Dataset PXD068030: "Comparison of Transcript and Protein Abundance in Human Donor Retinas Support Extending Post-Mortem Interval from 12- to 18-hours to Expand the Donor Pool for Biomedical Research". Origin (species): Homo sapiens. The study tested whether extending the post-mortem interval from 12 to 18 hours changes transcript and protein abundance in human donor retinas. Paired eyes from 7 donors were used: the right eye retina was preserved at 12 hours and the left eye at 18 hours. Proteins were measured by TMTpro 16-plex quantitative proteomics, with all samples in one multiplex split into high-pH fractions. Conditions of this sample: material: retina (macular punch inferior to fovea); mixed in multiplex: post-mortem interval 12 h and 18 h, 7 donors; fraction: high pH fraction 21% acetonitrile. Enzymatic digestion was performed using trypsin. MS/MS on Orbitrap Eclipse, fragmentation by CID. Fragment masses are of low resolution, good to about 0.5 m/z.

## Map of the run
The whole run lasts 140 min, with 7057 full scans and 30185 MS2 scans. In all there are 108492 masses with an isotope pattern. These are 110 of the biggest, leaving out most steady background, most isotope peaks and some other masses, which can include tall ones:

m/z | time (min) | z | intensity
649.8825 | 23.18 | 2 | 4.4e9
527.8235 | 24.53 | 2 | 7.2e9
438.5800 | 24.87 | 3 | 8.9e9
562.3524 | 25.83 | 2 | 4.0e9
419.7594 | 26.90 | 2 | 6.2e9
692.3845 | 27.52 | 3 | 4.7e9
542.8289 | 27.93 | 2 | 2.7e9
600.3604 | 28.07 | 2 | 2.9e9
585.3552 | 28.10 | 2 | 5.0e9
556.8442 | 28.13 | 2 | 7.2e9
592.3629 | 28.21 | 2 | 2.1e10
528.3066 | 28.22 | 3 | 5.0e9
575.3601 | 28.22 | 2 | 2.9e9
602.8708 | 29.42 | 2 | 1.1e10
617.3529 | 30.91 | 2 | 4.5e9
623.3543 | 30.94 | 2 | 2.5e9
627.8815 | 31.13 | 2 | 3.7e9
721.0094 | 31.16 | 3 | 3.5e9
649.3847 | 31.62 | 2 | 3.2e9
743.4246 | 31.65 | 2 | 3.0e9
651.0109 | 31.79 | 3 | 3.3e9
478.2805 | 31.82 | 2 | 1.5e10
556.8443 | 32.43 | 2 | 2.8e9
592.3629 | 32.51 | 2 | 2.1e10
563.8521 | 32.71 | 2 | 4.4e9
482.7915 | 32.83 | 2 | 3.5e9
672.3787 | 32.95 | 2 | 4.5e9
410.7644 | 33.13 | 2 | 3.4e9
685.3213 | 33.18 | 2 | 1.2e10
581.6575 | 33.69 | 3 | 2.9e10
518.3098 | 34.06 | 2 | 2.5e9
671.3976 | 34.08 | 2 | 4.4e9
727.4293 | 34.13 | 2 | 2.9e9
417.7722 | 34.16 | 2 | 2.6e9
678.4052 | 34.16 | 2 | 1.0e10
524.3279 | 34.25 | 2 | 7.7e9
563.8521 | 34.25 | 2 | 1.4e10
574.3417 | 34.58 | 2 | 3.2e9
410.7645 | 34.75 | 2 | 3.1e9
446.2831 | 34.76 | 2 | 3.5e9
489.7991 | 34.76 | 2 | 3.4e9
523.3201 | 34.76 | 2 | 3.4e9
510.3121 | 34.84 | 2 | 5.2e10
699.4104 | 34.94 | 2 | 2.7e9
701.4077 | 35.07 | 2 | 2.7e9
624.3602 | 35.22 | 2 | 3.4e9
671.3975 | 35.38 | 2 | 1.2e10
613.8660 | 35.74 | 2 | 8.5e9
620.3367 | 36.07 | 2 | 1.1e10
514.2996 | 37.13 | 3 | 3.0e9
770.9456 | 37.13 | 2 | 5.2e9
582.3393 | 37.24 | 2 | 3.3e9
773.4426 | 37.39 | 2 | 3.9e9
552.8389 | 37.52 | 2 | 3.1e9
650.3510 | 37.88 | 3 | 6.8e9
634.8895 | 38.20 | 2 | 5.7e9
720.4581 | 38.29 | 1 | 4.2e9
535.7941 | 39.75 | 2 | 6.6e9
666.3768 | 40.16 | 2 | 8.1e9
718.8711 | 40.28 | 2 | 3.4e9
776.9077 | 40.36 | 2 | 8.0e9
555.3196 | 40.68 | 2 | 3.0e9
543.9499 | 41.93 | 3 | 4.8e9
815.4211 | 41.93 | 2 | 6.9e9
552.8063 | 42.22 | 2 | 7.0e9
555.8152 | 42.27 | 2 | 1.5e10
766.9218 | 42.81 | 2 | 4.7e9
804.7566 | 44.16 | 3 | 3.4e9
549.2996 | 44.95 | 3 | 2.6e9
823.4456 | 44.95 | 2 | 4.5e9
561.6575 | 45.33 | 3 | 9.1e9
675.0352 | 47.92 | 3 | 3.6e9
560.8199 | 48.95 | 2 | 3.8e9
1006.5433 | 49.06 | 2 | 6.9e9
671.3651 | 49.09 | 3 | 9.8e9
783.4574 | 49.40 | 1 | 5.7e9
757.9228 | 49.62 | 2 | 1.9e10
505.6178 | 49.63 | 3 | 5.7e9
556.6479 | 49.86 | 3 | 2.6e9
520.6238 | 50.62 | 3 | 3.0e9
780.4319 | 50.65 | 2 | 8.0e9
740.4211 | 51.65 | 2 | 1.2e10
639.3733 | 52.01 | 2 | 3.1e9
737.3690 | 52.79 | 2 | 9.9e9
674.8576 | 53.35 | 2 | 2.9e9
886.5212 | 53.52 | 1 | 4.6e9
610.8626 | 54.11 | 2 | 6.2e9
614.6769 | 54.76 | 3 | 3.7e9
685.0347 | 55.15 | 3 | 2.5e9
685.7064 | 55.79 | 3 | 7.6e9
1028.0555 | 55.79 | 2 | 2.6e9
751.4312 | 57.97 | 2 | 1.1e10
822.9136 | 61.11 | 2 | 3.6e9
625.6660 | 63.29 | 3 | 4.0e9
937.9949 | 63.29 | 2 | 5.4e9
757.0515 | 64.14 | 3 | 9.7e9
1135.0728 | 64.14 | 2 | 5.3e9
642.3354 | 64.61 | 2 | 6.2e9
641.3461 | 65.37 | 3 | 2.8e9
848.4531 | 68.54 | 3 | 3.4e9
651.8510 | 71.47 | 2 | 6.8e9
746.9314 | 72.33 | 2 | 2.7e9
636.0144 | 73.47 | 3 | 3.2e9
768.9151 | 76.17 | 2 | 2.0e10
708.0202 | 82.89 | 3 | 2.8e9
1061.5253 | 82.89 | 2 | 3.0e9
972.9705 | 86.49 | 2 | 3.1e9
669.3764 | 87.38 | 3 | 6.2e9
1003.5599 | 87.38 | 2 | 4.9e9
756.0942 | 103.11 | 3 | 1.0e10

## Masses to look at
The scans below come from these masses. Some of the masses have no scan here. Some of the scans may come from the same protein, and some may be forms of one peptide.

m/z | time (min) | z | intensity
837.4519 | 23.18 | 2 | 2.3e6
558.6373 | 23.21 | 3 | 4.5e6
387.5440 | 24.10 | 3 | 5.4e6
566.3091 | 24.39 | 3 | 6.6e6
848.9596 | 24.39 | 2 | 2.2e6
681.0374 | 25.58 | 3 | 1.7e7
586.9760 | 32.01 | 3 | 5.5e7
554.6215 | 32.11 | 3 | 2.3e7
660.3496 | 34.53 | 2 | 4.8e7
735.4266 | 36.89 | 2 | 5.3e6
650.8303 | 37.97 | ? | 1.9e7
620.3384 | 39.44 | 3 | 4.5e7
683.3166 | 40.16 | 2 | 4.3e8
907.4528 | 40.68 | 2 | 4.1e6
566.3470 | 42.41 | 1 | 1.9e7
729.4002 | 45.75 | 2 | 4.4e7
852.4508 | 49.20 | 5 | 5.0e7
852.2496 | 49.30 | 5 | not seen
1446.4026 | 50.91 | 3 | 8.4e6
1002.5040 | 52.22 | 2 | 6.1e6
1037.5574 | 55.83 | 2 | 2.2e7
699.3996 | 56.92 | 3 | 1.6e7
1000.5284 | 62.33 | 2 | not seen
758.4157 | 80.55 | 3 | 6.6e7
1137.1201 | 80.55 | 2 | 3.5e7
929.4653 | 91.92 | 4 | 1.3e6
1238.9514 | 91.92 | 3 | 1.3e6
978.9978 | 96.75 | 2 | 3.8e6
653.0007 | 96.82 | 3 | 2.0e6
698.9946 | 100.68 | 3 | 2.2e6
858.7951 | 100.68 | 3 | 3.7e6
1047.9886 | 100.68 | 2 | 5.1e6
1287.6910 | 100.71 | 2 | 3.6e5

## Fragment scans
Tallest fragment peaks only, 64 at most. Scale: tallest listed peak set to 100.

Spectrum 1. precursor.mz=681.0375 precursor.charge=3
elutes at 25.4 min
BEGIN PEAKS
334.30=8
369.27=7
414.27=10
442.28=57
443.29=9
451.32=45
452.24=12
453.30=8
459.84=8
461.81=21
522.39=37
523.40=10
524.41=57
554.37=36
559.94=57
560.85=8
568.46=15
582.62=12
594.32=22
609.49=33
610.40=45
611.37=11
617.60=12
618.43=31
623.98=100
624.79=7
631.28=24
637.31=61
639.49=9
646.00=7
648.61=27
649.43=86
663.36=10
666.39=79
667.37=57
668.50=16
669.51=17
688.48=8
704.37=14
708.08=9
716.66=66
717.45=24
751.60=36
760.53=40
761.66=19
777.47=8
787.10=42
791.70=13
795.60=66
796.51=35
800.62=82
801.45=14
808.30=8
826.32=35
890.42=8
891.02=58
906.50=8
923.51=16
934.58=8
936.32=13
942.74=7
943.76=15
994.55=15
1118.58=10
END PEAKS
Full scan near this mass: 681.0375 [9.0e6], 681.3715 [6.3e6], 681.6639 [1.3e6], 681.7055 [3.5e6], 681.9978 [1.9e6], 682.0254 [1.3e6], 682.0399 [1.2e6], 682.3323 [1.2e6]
Assignments: 414.27 (a1), 442.28 (b1), 443.29 (b1 isotope), 451.32 (y1), 452.24 (y1 isotope), 459.84 (b7 2+), 522.39 (y2), 523.40 (y2 isotope), 524.41 (b8 2+), 559.94 (b9 2+), 609.49 (y3), 610.40 (b3), 611.37 (b3 isotope), 623.98 (b10 2+), 639.49 (y10 2+), 649.43 (b4-H2O or y4-NH3), 666.39 (y4), 688.48 (b11 2+), 716.66 (y12 2+), 760.53 (b13 2+), 777.47 (y5-H2O), 787.10 (b14-H2O 2+), 795.60 (y5), 796.51 (y5 isotope), 800.62 (y14 2+), 906.50 (y6-NH3), 923.51 (y6), 994.55 (y7), 1118.58 (b9)
What it could be:
- [TMTpro]-HPAGPPGEAQEGSAK[TMTpro] (prob. 0.99)
Protein: LLGL scribble cell polarity complex component 2 (LLGL2, Q6P1M3)

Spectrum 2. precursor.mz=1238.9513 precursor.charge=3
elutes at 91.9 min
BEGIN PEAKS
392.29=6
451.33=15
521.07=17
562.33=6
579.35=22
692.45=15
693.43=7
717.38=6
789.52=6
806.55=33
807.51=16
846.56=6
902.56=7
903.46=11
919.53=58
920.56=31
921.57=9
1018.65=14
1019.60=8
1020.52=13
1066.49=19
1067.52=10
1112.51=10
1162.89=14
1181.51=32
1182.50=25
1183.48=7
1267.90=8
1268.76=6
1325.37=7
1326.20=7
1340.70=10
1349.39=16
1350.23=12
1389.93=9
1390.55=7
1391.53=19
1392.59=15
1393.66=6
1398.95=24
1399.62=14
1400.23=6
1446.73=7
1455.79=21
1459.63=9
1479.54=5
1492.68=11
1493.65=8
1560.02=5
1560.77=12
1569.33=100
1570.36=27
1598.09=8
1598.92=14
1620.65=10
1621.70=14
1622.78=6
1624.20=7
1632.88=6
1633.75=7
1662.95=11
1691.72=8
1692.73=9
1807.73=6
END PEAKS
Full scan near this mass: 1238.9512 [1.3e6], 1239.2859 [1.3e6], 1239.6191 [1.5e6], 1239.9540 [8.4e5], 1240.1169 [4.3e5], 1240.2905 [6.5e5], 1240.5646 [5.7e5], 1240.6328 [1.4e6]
Assignments: 392.29 (b1), 451.33 (y1), 562.33 (y2-NH3), 579.35 (y2), 692.45 (y3), 693.43 (y3 isotope), 717.38 (b4), 806.55 (y4), 807.51 (y4 isotope), 846.56 (b13 2+), 902.56 (y5-NH3), 903.46 (b6), 919.53 (y5), 920.56 (y5 isotope), 1018.65 (y6), 1019.60 (y6 isotope), 1066.49 (b7), 1067.52 (b7 isotope), 1112.51 (y17 2+), 1162.89 (y18 2+), 1181.51 (b8), 1182.50 (b8 isotope), 1267.90 (y20 2+), 1325.37 (y21 2+), 1349.39 (b22 2+), 1398.95 (b23 2+), 1492.68 (b11), 1493.65 (b11 isotope), 1620.65 (b12), 1632.88 (b27 2+), 1691.72 (b13), 1692.73 (b13 isotope)
What it could be:
- [TMTpro]-SPDLGEYDPLTQADSDESEDDLVLNLQK[TMTpro] (prob. 0.99)
Protein: Protein FAM234B (FAM234B, A2RU67)

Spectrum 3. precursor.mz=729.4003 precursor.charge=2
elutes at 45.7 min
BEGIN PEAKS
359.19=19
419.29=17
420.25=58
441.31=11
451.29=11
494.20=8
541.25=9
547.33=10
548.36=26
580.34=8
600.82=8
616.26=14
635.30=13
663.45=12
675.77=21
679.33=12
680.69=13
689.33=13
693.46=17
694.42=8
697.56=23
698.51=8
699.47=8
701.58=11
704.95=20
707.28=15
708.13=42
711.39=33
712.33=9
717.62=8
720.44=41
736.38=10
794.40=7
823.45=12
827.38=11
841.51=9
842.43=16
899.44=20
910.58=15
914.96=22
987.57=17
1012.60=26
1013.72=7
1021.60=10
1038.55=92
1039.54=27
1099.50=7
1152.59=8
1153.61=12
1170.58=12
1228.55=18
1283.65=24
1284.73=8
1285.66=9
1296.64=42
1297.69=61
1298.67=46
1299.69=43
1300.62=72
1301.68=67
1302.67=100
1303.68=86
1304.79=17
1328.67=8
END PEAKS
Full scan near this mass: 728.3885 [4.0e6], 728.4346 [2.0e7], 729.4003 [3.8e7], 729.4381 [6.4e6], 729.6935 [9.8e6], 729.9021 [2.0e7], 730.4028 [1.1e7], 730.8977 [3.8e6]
Assignments: 359.19 (y3), 420.25 (b1), 548.36 (b2), 635.30 (b3), 720.44 (p-H2O 2+), 736.38 (b4), 823.45 (y7), 899.44 (b5), 910.58 (y8), 1012.60 (b6), 1013.72 (b6 isotope), 1038.55 (y9), 1039.54 (y9 isotope), 1099.50 (b7), 1152.59 (b8-H2O), 1153.61 (b8-NH3), 1170.58 (b8), 1283.65 (b9), 1284.73 (b9 isotope)
What it could be:
- [TMTpro]-DQSTYISAIR (prob. 0.99)
Protein: Nuclear RNA export factor 1 (NXF1, Q9UBU9)

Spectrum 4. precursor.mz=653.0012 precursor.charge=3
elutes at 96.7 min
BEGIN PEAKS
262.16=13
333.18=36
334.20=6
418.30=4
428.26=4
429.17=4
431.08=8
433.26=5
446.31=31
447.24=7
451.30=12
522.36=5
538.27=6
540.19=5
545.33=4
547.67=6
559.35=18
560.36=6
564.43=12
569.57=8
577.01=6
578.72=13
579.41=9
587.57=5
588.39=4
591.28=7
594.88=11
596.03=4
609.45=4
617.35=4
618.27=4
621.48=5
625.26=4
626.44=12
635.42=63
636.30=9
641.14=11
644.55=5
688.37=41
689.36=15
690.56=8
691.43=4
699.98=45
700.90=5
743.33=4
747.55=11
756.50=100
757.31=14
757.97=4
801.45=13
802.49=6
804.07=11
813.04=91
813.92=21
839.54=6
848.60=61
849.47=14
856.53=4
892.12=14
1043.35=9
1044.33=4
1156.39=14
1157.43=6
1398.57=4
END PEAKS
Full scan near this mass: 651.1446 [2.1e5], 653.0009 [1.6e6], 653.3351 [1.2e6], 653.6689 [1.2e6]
Assignments: 262.16 (y2), 333.18 (y3), 428.26 (y4-H2O), 433.26 (b2), 446.31 (y4), 447.24 (y4 isotope), 522.36 (b8 2+), 559.35 (y5), 560.36 (y5 isotope), 578.72 (b9 2+), 591.28 (b4), 617.35 (y11-H2O 2+), 626.44 (y11 2+ or b10-H2O 2+), 635.42 (b10 2+), 688.37 (y6), 689.36 (y6 isotope), 699.98 (b11 2+), 747.55 (b12-H2O 2+), 756.50 (b12 2+), 801.45 (y7), 802.49 (y7 isotope), 804.07 (b13-H2O 2+), 813.04 (b13 2+), 839.54 (b14-H2O 2+), 848.60 (b14 2+), 892.12 (b15 2+), 1043.35 (b8), 1044.33 (b8 isotope), 1156.39 (b9), 1157.43 (b9 isotope), 1398.57 (b11)
What it could be:
- [TMTpro]-GAGTDEGC[Trioxidation]LIEILASR (prob. 0.85)
Protein: Annexin A4 (ANXA4, P09525)

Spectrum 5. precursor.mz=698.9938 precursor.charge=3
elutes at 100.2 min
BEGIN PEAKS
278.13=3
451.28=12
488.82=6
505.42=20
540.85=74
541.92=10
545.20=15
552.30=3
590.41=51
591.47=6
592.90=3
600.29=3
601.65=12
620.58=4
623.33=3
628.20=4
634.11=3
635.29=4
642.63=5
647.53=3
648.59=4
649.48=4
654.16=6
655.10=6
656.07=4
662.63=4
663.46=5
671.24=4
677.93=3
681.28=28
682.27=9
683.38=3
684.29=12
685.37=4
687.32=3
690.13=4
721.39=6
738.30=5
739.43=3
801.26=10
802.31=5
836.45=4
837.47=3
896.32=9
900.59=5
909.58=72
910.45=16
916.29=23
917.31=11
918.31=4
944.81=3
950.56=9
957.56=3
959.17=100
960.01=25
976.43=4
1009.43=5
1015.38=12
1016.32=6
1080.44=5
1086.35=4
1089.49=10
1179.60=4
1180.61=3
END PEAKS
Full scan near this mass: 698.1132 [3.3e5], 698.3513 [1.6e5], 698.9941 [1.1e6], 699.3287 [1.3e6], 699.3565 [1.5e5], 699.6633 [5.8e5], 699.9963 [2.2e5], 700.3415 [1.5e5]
Assignments: 278.13 (y2), 505.42 (b6 2+), 540.85 (b7 2+), 590.41 (b8 2+), 654.16 (y5), 684.29 (b3), 685.37 (b3 isotope), 721.39 (b10 2+), 801.26 (y6), 802.31 (y6 isotope), 896.32 (b5), 909.58 (b13 2+), 916.29 (y7), 917.31 (y7 isotope), 959.17 (b14 2+), 1009.43 (b6), 1015.38 (y8), 1016.32 (y8 isotope), 1080.44 (b7), 1086.35 (y9), 1179.60 (b8), 1180.61 (b8 isotope)
What it could be:
- [TMTpro]-YSEPDLAVDFDNFVC[Carbamidomethyl] (prob. 0.90)
Protein: Calpain-1 catalytic subunit (CAPN1, P07384)

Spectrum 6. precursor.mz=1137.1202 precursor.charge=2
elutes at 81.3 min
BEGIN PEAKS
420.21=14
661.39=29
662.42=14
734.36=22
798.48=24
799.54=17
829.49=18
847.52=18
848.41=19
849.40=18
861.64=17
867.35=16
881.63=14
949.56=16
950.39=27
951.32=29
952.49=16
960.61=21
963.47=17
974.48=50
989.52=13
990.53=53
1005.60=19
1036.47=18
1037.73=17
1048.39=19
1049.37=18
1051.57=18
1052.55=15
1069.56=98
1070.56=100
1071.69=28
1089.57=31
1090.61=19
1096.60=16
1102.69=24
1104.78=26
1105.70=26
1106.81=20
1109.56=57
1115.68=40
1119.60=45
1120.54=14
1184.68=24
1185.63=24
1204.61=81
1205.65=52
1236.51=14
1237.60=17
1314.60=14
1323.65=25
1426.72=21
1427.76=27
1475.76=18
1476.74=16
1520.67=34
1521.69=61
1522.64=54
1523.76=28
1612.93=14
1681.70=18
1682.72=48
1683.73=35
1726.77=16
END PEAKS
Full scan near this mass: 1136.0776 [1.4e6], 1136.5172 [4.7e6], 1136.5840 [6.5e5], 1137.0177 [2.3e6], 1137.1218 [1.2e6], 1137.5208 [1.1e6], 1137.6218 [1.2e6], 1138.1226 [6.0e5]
Assignments: 420.21 (b1), 661.39 (b3), 662.42 (b3 isotope), 798.48 (y8), 829.49 (b5-H2O), 847.52 (b5), 960.61 (b6), 1051.57 (y11-H2O), 1069.56 (y11), 1089.57 (b7), 1090.61 (b7 isotope), 1184.68 (y12), 1204.61 (b8), 1205.65 (b8 isotope), 1426.72 (y14), 1475.76 (b11), 1476.74 (b11 isotope), 1612.93 (y16)
What it could be:
- [TMTpro]-DQLSVLEN[Deamidated]GVDIVVGTPGR (prob. 0.85)
Protein: ATP-dependent RNA helicase DDX1 (DDX1, Q92499)

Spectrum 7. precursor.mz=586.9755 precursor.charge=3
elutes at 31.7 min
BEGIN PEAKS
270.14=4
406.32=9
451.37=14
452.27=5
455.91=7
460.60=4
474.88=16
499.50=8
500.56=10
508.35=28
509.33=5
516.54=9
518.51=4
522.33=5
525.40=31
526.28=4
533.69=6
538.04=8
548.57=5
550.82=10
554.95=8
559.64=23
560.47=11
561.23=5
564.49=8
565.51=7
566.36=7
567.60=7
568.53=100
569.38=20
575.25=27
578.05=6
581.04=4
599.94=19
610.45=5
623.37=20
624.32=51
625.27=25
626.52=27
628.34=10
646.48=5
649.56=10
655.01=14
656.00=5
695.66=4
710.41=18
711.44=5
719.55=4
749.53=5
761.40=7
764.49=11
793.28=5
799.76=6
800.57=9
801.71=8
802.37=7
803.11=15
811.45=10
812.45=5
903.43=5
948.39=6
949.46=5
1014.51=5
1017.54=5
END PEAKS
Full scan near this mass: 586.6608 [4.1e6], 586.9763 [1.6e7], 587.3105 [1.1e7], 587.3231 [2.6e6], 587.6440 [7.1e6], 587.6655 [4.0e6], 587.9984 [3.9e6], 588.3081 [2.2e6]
Assignments: 406.32 (y5 2+), 451.37 (y1), 452.27 (y1 isotope), 455.91 (y6 2+), 474.88 (b8 2+), 508.35 (y2), 509.33 (y2 isotope), 525.40 (b9 2+), 568.53 (y8 2+), 623.37 (y3), 624.32 (b5), 625.27 (b5 isotope), 626.52 (b11 2+), 655.01 (b12 2+), 710.41 (y4), 711.44 (y4 isotope), 811.45 (y5), 812.45 (y5 isotope), 948.39 (b8)
What it could be:
- MHNQIPQVTSDGK[TMTpro] (prob. 0.99)
Protein: ATP-dependent RNA helicase DDX1 (DDX1, Q92499)

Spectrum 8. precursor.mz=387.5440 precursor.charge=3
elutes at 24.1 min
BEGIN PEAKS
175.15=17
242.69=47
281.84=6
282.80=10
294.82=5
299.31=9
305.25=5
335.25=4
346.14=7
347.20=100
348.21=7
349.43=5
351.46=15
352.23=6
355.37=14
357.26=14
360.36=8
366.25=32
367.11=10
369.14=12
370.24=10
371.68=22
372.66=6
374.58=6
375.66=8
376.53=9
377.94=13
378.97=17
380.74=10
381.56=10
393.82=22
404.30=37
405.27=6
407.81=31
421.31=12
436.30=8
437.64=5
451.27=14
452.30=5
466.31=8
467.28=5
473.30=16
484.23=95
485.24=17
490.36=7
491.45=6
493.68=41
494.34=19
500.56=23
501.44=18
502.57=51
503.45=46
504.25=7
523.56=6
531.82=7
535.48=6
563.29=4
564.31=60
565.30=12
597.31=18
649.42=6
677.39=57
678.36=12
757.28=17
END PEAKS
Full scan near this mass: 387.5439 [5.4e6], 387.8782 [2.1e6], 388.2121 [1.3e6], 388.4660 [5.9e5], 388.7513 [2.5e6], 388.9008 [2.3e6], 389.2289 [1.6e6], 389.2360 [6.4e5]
Assignments: 175.15 (y1), 242.69 (y4 2+), 299.31 (y5 2+), 347.20 (y3), 404.30 (b1), 405.27 (b1 isotope), 407.81 (b4 2+), 436.30 (b5 2+), 484.23 (y4), 485.24 (y4 isotope), 493.68 (b6 2+), 564.31 (b2), 565.30 (b2 isotope), 597.31 (y5), 649.42 (a3), 677.39 (b3), 678.36 (b3 isotope), 757.28 (y6)
What it could be:
- [TMTpro]-VC[Carbamidomethyl]LHGDR (prob. 0.99)
Protein: ATP-dependent RNA helicase DDX1 (DDX1, Q92499)

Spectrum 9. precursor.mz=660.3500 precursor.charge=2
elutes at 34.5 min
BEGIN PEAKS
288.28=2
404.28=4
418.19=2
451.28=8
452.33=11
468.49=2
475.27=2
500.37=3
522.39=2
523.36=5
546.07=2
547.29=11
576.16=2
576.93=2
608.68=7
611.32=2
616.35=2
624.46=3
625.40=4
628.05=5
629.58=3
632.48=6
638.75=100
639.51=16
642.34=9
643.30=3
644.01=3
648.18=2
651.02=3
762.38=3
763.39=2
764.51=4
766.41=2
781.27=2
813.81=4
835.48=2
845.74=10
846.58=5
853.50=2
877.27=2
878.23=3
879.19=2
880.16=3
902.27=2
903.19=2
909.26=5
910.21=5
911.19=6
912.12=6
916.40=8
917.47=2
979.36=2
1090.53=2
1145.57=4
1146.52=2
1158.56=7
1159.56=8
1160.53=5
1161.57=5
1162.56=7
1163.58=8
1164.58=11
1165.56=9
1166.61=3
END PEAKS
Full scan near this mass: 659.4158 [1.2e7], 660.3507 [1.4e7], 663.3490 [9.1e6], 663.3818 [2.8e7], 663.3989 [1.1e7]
Assignments: 638.75 (b3), 845.74 (y6), 846.58 (y6 isotope), 916.40 (y7), 917.47 (y7 isotope)
What it could be:
- [TMTpro]-VAYQSYER (prob. 0.95)
Protein: Transmembrane and coiled-coil domains protein 2 (TMCC2, O75069)

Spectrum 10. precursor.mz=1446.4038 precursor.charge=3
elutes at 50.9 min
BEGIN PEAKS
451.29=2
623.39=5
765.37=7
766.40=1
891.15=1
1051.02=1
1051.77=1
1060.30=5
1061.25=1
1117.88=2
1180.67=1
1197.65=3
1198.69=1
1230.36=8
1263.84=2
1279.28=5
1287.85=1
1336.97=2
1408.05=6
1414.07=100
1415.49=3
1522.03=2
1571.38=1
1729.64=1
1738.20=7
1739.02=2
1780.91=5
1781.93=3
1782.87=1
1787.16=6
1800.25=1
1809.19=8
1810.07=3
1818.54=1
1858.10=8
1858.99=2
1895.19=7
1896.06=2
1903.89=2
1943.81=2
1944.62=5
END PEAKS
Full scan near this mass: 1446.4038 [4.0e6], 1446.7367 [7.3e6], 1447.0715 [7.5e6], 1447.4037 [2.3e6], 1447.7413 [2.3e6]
Assignments: 451.29 (y1), 623.39 (y3), 765.37 (b4), 766.40 (b4 isotope), 1060.30 (y10 2+), 1117.88 (y11 2+), 1197.65 (b5), 1198.69 (b5 isotope), 1279.28 (y14 2+), 1414.07 (p-H3PO4 3+), 1522.03 (y19-H3PO4 2+), 1738.20 (y20-H3PO4 2+), 1780.91 (b10), 1781.93 (b10 isotope), 1787.16 (y20 2+), 1809.19 (b21-H3PO4 2+), 1858.10 (b21 2+), 1895.19 (b23-H3PO4 2+)
What it could be:
- [TMTpro]-ESEDK[TMTpro]PEIEDVGS[Phospho]DEEEEK[TMTpro]K[TMTpro]DGDK[TMTpro] (prob. 0.80)
Protein: Heat shock protein HSP 90-alpha (HSP90AA1, P07900), if the peptide is right

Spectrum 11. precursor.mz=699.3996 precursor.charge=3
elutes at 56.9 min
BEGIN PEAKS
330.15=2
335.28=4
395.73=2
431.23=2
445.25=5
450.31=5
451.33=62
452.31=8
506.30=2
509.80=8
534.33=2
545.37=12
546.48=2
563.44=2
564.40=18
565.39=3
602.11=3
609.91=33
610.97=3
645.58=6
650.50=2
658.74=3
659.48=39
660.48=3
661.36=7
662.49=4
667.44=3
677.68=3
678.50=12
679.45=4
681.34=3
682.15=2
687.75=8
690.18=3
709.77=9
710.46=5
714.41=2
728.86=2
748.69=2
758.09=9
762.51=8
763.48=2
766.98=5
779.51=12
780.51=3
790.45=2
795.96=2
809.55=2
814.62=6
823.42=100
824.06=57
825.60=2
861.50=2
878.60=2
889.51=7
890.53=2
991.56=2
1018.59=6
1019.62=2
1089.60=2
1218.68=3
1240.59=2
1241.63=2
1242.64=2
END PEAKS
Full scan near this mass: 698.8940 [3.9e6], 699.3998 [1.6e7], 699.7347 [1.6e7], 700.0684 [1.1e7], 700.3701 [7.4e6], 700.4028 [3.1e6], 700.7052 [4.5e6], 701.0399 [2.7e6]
Assignments: 451.33 (y1), 452.31 (y1 isotope), 509.80 (b6 2+), 534.33 (b2), 545.37 (b7 2+), 564.40 (y2), 565.39 (y2 isotope), 609.91 (b8 2+), 650.50 (b9-H2O 2+), 659.48 (b9 2+), 678.50 (y3), 679.45 (y3 isotope), 709.77 (b10 2+), 758.09 (b11-H2O 2+), 762.51 (y4-NH3), 763.48 (y4-NH3 isotope), 766.98 (b11 2+), 779.51 (y4), 780.51 (y4 isotope), 790.45 (b4), 823.42 (b12 2+), 878.60 (y5), 889.51 (b5), 890.53 (b5 isotope), 1018.59 (b6), 1019.62 (b6 isotope), 1089.60 (b7), 1218.68 (b8)
What it could be:
- [TMTpro]-TQQQVEAEVTNIK[TMTpro] (prob. 0.99)
Protein: COP9 signalosome complex subunit 7b (COPS7B, Q9H9Q2)

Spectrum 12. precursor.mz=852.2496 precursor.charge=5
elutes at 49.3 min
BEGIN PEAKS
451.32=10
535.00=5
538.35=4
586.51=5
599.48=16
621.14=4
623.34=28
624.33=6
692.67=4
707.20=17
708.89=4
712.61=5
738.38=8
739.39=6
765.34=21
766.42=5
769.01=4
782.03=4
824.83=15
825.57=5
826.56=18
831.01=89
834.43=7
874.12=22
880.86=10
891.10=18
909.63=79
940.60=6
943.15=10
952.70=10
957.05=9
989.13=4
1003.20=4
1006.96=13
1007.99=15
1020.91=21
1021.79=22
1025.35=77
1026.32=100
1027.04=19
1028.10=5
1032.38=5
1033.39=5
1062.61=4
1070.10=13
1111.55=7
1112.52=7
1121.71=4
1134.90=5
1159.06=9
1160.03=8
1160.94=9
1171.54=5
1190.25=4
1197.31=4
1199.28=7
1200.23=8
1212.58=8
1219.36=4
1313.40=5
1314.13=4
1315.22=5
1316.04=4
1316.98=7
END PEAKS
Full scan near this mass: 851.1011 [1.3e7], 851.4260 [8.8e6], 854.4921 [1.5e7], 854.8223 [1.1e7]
Assignments: 451.32 (y1), 599.48 (b5 2+), 623.34 (y3), 624.33 (y3 isotope), 738.38 (y4), 765.34 (b4), 766.42 (b4 isotope), 826.56 (y14 3+), 891.10 (b10 2+), 940.60 (b11 2+), 1020.91 (y19 3+), 1070.10 (b14 2+), 1160.94 (y12 2+), 1199.28 (b16 2+)
What it could be:
- [TMTpro]-ESEDK[TMTpro]PEIEDVGSDEEEEK[TMTpro]K[TMTpro]DGDK[TMTpro] (prob. 0.99)
Protein: Heat shock protein HSP 90-alpha (HSP90AA1, P07900)

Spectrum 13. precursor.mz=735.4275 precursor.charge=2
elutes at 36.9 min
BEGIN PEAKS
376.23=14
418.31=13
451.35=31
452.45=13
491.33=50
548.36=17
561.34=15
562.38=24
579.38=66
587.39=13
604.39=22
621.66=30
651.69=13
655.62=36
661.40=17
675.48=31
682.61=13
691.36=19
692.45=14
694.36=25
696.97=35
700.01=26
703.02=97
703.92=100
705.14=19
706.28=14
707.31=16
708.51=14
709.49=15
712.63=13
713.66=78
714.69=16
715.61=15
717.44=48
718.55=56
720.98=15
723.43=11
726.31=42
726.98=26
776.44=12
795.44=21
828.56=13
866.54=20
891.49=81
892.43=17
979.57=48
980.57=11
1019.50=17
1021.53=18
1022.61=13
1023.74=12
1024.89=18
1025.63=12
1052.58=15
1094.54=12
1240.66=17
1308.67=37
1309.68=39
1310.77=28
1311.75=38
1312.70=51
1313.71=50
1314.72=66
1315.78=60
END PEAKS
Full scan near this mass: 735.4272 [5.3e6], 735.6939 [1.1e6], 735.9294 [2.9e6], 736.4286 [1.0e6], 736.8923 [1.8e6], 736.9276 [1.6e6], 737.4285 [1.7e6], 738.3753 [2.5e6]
Assignments: 376.23 (b1), 451.35 (y1), 452.45 (y1 isotope), 491.33 (b2), 561.34 (y2-H2O), 562.38 (y2-NH3), 579.38 (y2), 604.39 (b3), 675.48 (b4), 694.36 (y3), 726.31 (p-H2O 2+), 776.44 (b5), 795.44 (y4), 866.54 (y5), 891.49 (b6), 892.43 (b6 isotope), 979.57 (y6), 980.57 (y6 isotope), 1019.50 (b7), 1094.54 (y7)
What it could be:
- [TMTpro]-ADLATDQK[TMTpro] (prob. 0.99)
Protein: Bystin (BYSL, Q13895)

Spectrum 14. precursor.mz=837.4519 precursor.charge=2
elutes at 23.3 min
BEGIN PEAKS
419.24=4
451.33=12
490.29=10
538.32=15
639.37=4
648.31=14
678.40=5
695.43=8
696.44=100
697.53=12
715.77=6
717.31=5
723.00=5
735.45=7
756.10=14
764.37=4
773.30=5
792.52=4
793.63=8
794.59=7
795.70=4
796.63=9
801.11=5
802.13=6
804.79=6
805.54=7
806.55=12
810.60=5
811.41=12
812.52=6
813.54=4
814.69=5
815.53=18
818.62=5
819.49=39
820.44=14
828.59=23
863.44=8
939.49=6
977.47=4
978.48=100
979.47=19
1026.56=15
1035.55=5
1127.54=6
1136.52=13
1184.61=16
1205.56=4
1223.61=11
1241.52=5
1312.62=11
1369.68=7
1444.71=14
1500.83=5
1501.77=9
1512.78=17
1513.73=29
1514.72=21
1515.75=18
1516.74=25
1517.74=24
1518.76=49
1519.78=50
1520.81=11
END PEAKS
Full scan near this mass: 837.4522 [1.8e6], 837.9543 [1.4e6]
Assignments: 419.24 (b2), 451.33 (y1), 490.29 (b3), 538.32 (y2), 639.37 (y3), 648.31 (b5), 678.40 (y4-H2O), 696.44 (y4), 697.53 (y4 isotope), 717.31 (b6-H2O), 735.45 (b6), 811.41 (y5), 812.52 (y5 isotope), 828.59 (p-H2O 2+), 863.44 (b7), 939.49 (y6), 978.48 (b8), 979.47 (b8 isotope), 1026.56 (y7), 1035.55 (b9), 1127.54 (y8), 1136.52 (b10), 1184.61 (y9), 1205.56 (b11-H2O), 1223.61 (b11), 1312.62 (y11)
What it could be:
- [TMTpro]-GGAGTSQDGTSK[TMTpro] (prob. 0.99)
Protein: Nuclear RNA export factor 1 (NXF1, Q9UBU9)

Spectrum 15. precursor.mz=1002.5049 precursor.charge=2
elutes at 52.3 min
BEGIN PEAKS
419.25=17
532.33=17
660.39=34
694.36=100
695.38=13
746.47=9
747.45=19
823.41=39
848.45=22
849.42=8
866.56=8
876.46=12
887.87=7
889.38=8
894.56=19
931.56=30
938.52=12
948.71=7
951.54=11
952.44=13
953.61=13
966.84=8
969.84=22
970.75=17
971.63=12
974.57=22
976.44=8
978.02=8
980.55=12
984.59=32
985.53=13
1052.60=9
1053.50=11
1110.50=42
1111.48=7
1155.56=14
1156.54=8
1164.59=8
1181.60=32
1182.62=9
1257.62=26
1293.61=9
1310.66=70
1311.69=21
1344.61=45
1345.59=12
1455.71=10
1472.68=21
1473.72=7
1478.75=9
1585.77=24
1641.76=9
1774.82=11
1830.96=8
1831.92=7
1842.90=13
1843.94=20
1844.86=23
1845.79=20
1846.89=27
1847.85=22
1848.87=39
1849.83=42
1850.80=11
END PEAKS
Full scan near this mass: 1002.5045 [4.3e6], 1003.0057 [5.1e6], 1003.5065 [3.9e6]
Assignments: 419.25 (b1), 532.33 (b2), 660.39 (b3), 694.36 (y6), 695.38 (y6 isotope), 747.45 (b4), 823.41 (y7), 866.56 (a5), 876.46 (b5-H2O), 894.56 (b5), 951.54 (b6), 952.44 (y8), 1052.60 (b7), 1053.50 (y9), 1110.50 (y10), 1111.48 (y10 isotope), 1164.59 (b8-NH3), 1181.60 (b8), 1182.62 (b8 isotope), 1257.62 (y11), 1293.61 (b9-NH3), 1310.66 (b9), 1311.69 (b9 isotope), 1344.61 (y12), 1345.59 (y12 isotope), 1455.71 (y13-NH3), 1472.68 (y13), 1473.72 (y13 isotope), 1478.75 (b11), 1585.77 (y14), 1641.76 (b12)
What it could be:
- [TMTpro]-NLQSFGTEEPAYSTR (prob. 0.99)
Protein: Histone acetyltransferase KAT7 (KAT7, O95251)

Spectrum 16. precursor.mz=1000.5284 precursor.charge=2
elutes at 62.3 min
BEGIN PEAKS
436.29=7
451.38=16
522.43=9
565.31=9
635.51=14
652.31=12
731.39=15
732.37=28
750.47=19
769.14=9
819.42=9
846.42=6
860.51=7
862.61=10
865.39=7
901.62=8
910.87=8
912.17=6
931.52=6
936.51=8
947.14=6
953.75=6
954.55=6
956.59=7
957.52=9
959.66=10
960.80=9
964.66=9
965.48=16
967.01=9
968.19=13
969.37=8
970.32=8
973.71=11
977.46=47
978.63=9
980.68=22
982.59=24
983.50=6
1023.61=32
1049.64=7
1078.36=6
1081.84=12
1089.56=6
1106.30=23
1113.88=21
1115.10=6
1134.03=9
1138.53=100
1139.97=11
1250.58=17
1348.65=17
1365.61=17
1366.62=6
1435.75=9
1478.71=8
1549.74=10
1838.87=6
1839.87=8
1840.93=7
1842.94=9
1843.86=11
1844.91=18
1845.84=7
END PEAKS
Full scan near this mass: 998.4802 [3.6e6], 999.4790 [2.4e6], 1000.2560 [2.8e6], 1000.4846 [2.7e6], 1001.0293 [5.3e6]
Assignments: 436.29 (b1), 451.38 (y1), 522.43 (y2), 565.31 (b2), 635.51 (y3), 652.31 (b3), 731.39 (b4-H2O), 732.37 (y4-H2O or b4-NH3), 750.47 (y4), 862.61 (b5), 865.39 (y5), 936.51 (y6), 977.46 (b6), 978.63 (b6 isotope), 1023.61 (y7), 1138.53 (y8), 1250.58 (b9), 1348.65 (y10), 1365.61 (b10), 1366.62 (b10 isotope), 1435.75 (y11), 1478.71 (b11), 1549.74 (b12)
What it could be:
- [TMTpro]-MESPIDSADDLAK[TMTpro] (prob. 0.99)
Protein: Glutamate receptor ionotropic, kainate 1 (GRIK1, P39086) (or a close relative)

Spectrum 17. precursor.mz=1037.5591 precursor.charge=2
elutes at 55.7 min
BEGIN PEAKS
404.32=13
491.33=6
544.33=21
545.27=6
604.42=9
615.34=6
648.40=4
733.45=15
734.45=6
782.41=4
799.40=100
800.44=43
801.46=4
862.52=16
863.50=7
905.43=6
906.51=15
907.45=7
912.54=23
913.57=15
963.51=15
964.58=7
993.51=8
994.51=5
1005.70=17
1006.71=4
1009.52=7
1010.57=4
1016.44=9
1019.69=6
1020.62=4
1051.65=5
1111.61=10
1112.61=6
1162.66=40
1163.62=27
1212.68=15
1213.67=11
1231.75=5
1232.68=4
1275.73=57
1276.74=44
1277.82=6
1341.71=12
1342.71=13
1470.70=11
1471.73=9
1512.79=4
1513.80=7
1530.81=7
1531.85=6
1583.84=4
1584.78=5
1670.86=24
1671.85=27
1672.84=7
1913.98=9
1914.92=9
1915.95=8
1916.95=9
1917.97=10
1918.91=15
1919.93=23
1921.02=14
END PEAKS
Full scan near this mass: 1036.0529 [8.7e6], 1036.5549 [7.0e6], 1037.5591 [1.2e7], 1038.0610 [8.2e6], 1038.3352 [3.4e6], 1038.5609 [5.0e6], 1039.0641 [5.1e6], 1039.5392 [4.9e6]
Assignments: 404.32 (b1), 491.33 (b2), 544.33 (y5), 545.27 (y5 isotope), 604.42 (b3), 615.34 (y6), 733.45 (b4), 734.45 (b4 isotope), 782.41 (y8-NH3), 799.40 (y8), 800.44 (y8 isotope), 862.52 (b5), 863.50 (b5 isotope), 912.54 (y9), 913.57 (y9 isotope), 963.51 (b6), 964.58 (b6 isotope), 1016.44 (b7-H2O), 1111.61 (y11), 1112.61 (y11 isotope), 1162.66 (b8), 1163.62 (b8 isotope), 1212.68 (y12), 1213.67 (y12 isotope), 1275.73 (b9), 1276.74 (b9 isotope), 1341.71 (y13), 1342.71 (y13 isotope), 1470.70 (y14), 1471.73 (y14 isotope), 1512.79 (b12-H2O), 1513.80 (b12-NH3), 1530.81 (b12), 1531.85 (b12 isotope), 1583.84 (y15), 1584.78 (y15 isotope), 1670.86 (y16), 1671.85 (y16 isotope)
What it could be:
- [TMTpro]-VSLEETAQLPSAPQGSR (prob. 0.99)
Protein: Partner of Y14 and mago (PYM1, Q9BRP8)

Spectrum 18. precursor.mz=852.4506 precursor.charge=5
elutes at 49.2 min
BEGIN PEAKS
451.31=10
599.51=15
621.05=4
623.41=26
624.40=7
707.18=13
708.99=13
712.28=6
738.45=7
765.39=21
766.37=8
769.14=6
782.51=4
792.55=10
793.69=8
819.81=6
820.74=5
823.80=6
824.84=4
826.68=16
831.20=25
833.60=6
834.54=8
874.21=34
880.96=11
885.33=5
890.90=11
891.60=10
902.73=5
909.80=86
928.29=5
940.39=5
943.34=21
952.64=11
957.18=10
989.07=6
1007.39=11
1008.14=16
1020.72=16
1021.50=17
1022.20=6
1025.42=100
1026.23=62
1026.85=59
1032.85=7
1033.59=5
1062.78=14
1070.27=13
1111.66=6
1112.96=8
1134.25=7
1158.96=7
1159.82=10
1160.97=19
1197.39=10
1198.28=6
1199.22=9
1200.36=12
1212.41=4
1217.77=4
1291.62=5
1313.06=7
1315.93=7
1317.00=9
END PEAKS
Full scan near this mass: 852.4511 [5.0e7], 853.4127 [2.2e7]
Assignments: 451.31 (y1), 599.51 (b5 2+), 623.41 (y3), 624.40 (y3 isotope), 738.45 (y4), 765.39 (b4), 766.37 (b4 isotope), 826.68 (y14 3+), 833.60 (b9 2+), 890.90 (b10 2+), 1070.27 (b14 2+), 1160.97 (y12 2+), 1199.22 (b16 2+)
What it could be:
- [TMTpro]-ESEDK[TMTpro]PEIEDVGSDEEEEK[TMTpro]K[TMTpro]DGDK[TMTpro] selected as M+1 (prob. 0.99)
Protein: Heat shock protein HSP 90-alpha (HSP90AA1, P07900)

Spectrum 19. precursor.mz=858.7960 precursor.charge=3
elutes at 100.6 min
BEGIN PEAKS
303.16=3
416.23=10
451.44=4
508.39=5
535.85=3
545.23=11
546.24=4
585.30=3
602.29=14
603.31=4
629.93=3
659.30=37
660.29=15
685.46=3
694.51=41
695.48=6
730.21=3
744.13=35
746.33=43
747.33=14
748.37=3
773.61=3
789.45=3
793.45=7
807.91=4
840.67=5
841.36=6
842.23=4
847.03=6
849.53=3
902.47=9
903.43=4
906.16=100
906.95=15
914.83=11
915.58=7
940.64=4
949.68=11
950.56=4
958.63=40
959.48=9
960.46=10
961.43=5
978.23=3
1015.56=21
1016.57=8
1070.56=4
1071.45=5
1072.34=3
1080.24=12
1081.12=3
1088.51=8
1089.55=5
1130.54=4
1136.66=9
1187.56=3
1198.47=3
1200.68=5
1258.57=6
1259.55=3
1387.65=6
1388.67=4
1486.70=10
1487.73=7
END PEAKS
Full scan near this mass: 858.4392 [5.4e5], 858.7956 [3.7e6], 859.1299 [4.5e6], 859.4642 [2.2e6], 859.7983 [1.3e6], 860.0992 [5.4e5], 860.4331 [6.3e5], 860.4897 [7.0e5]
Assignments: 303.16 (y2), 416.23 (y3), 535.85 (y10-H2O 2+), 545.23 (y4), 602.29 (y5), 603.31 (y5 isotope), 659.30 (y6), 660.29 (y6 isotope), 694.51 (b9 2+), 744.13 (b10 2+), 746.33 (y7), 747.33 (y7 isotope), 789.45 (b4), 807.91 (b11 2+), 841.36 (y8-H2O), 842.23 (y8-H2O isotope), 849.53 (b12-H2O 2+), 902.47 (b5), 903.43 (b5 isotope), 906.16 (b13-H2O 2+), 914.83 (b13 2+), 949.68 (b14-H2O 2+), 958.63 (b14 2+), 960.46 (y9), 961.43 (y9 isotope), 1015.56 (b6 or b16 2+), 1070.56 (y10-H2O), 1080.24 (b17 2+), 1088.51 (y10), 1089.55 (y10 isotope), 1130.54 (b7), 1136.66 (b18 2+), 1187.56 (y11), 1200.68 (b19 2+), 1258.57 (b8), 1259.55 (b8 isotope), 1387.65 (b9), 1388.67 (b9 isotope), 1486.70 (b10), 1487.73 (b10 isotope)
What it could be:
- [TMTpro]-QIENIIDQEVQTLSGGELQR (prob. 0.99)
Protein: ATP-binding cassette sub-family E member 1 (ABCE1, P61221)

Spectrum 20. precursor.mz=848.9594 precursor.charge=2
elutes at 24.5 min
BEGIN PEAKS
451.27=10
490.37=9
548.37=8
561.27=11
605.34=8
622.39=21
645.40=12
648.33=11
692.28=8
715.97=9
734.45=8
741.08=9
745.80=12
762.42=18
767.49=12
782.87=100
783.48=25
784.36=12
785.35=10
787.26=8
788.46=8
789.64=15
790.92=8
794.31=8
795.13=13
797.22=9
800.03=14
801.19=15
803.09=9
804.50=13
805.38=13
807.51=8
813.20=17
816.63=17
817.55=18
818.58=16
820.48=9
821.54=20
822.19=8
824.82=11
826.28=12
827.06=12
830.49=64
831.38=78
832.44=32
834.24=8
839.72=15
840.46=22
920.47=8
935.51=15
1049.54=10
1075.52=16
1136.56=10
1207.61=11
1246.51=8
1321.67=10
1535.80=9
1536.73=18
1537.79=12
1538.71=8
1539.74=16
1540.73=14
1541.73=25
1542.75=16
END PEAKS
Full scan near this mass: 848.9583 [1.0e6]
Assignments: 451.27 (y1), 490.37 (b2), 548.37 (y2-NH3), 561.27 (b3), 605.34 (y3-NH3), 622.39 (y3), 648.33 (b4), 734.45 (y4-NH3 or a5), 762.42 (b5), 830.49 (y5-H2O), 831.38 (b6-H2O), 832.44 (b6-H2O isotope), 935.51 (y6), 1049.54 (y7), 1075.52 (b8), 1136.56 (y8), 1207.61 (y9), 1246.51 (b10), 1321.67 (y10)
What it could be:
- [TMTpro]-ANASNSPEGNK[TMTpro] (prob. 0.99)
Protein: Zinc finger protein 800 (ZNF800, Q2TB10)

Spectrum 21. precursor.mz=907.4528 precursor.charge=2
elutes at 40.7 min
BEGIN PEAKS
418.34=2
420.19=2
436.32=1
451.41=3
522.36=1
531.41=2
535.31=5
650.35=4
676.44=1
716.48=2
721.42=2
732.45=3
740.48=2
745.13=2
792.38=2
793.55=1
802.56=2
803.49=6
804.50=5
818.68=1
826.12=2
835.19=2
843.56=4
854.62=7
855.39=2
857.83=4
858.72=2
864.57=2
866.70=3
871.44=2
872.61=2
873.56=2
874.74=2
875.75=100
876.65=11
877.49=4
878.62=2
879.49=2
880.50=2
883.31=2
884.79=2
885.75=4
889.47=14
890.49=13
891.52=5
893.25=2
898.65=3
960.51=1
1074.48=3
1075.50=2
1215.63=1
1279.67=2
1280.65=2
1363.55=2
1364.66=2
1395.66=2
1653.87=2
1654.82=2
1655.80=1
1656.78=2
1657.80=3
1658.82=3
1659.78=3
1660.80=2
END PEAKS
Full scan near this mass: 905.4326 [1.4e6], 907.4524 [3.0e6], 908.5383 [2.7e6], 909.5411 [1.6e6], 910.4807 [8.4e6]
Assignments: 420.19 (b1), 451.41 (y1), 535.31 (b2), 854.62 (b5), 898.65 (p-H2O 2+), 1074.48 (b7), 1075.50 (b7 isotope), 1279.67 (y9), 1280.65 (y9 isotope)
What it could be:
- [TMTpro]-DN[Deamidated]STMGYM[Oxidation]AAK[TMTpro] (prob. 0.60)
Protein: Heat shock protein HSP 90-alpha (HSP90AA1, P07900), if the peptide is right

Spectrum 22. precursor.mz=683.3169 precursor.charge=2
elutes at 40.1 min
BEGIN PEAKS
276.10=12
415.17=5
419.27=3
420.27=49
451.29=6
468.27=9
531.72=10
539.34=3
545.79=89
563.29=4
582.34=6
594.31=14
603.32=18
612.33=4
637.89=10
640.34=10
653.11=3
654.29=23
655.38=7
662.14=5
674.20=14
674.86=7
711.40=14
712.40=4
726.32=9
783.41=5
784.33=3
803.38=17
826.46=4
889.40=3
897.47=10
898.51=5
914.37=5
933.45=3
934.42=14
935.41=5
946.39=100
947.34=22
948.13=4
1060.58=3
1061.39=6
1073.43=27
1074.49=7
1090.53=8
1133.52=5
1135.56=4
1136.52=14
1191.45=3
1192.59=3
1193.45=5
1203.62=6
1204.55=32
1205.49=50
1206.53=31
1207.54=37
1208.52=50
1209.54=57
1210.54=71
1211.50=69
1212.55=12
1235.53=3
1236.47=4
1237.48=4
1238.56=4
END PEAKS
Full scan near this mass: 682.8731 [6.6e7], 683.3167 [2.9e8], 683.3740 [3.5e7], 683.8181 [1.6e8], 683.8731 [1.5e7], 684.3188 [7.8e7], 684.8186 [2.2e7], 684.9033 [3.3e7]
Assignments: 276.10 (y2), 415.17 (y3-NH3), 420.27 (b1), 545.79 (b6 2+), 563.29 (y4), 594.31 (b7 2+), 612.33 (a3), 640.34 (b3), 674.20 (p-H2O 2+), 726.32 (y5), 803.38 (b4), 889.40 (y6), 934.42 (b5), 935.41 (b5 isotope), 946.39 (y7), 947.34 (y7 isotope), 1073.43 (b6-NH3), 1074.49 (b6-NH3 isotope), 1090.53 (b6)
What it could be:
- [TMTpro]-DGYYMRPC[Carbamidomethyl] (prob. 0.99)
Protein: 4-trimethylaminobutyraldehyde dehydrogenase (ALDH9A1, P49189)

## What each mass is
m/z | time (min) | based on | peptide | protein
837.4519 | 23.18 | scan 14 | [TMTpro]-GGAGTSQDGTSK[TMTpro] | NXF1
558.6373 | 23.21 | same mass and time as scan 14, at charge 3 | [TMTpro]-GGAGTSQDGTSK[TMTpro] | NXF1
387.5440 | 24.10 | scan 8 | [TMTpro]-VC[Carbamidomethyl]LHGDR | DDX1
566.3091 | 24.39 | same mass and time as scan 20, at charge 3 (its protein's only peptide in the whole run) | [TMTpro]-ANASNSPEGNK[TMTpro] | ZNF800 (rests on one peptide)
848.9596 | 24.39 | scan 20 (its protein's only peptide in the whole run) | [TMTpro]-ANASNSPEGNK[TMTpro] | ZNF800 (rests on one peptide)
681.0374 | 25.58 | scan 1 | [TMTpro]-HPAGPPGEAQEGSAK[TMTpro] | LLGL2
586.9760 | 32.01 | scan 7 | MHNQIPQVTSDGK[TMTpro] | DDX1
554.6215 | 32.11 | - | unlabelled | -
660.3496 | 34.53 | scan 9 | [TMTpro]-VAYQSYER | TMCC2
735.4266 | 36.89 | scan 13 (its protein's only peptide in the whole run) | [TMTpro]-ADLATDQK[TMTpro] | BYSL (rests on one peptide)
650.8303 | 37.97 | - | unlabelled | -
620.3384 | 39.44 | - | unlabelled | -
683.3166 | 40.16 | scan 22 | [TMTpro]-DGYYMRPC[Carbamidomethyl] | ALDH9A1
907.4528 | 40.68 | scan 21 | [TMTpro]-DN[Deamidated]STMGYM[Oxidation]AAK[TMTpro] (uncertain) | HSP90AA1, if the peptide is right
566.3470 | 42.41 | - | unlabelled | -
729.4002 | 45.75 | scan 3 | [TMTpro]-DQSTYISAIR | NXF1
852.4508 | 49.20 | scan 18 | [TMTpro]-ESEDK[TMTpro]PEIEDVGSDEEEEK[TMTpro]K[TMTpro]DGDK[TMTpro] selected as M+1 | HSP90AA1
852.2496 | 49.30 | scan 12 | [TMTpro]-ESEDK[TMTpro]PEIEDVGSDEEEEK[TMTpro]K[TMTpro]DGDK[TMTpro] | HSP90AA1
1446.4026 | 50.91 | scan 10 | [TMTpro]-ESEDK[TMTpro]PEIEDVGS[Phospho]DEEEEK[TMTpro]K[TMTpro]DGDK[TMTpro] (uncertain) | HSP90AA1, if the peptide is right
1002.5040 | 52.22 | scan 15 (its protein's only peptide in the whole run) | [TMTpro]-NLQSFGTEEPAYSTR | KAT7 (rests on one peptide)
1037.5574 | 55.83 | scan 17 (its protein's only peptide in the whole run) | [TMTpro]-VSLEETAQLPSAPQGSR | PYM1 (rests on one peptide)
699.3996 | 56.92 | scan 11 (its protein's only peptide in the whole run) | [TMTpro]-TQQQVEAEVTNIK[TMTpro] | COPS7B (rests on one peptide)
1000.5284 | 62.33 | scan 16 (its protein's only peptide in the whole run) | [TMTpro]-MESPIDSADDLAK[TMTpro] | GRIK1 (or a close relative) (rests on one peptide)
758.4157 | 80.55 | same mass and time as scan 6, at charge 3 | [TMTpro]-DQLSVLEN[Deamidated]GVDIVVGTPGR | DDX1
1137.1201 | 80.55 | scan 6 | [TMTpro]-DQLSVLEN[Deamidated]GVDIVVGTPGR | DDX1
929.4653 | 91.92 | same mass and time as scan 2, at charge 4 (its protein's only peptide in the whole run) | [TMTpro]-SPDLGEYDPLTQADSDESEDDLVLNLQK[TMTpro] | FAM234B (rests on one peptide)
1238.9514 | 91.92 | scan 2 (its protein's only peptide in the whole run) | [TMTpro]-SPDLGEYDPLTQADSDESEDDLVLNLQK[TMTpro] | FAM234B (rests on one peptide)
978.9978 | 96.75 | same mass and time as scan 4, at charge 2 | [TMTpro]-GAGTDEGC[Trioxidation]LIEILASR | ANXA4
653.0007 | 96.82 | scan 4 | [TMTpro]-GAGTDEGC[Trioxidation]LIEILASR | ANXA4
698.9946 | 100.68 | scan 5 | [TMTpro]-YSEPDLAVDFDNFVC[Carbamidomethyl] | CAPN1
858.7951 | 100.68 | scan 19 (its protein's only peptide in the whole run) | [TMTpro]-QIENIIDQEVQTLSGGELQR | ABCE1 (rests on one peptide)
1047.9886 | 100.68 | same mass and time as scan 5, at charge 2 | [TMTpro]-YSEPDLAVDFDNFVC[Carbamidomethyl] | CAPN1
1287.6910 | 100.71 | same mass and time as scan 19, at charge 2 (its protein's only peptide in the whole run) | [TMTpro]-QIENIIDQEVQTLSGGELQR | ABCE1 (rests on one peptide)

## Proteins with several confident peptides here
- Scans 3 and 14: 2 peptides of Nuclear RNA export factor 1 (NXF1, Q9UBU9). These scans cover residues 106-117 and 333-342 of its 619 residues.
- Scans 6, 7 and 8: 3 peptides of ATP-dependent RNA helicase DDX1 (DDX1, Q92499). These scans cover residues 331-349, 387-399 and 543-549 of its 740 residues.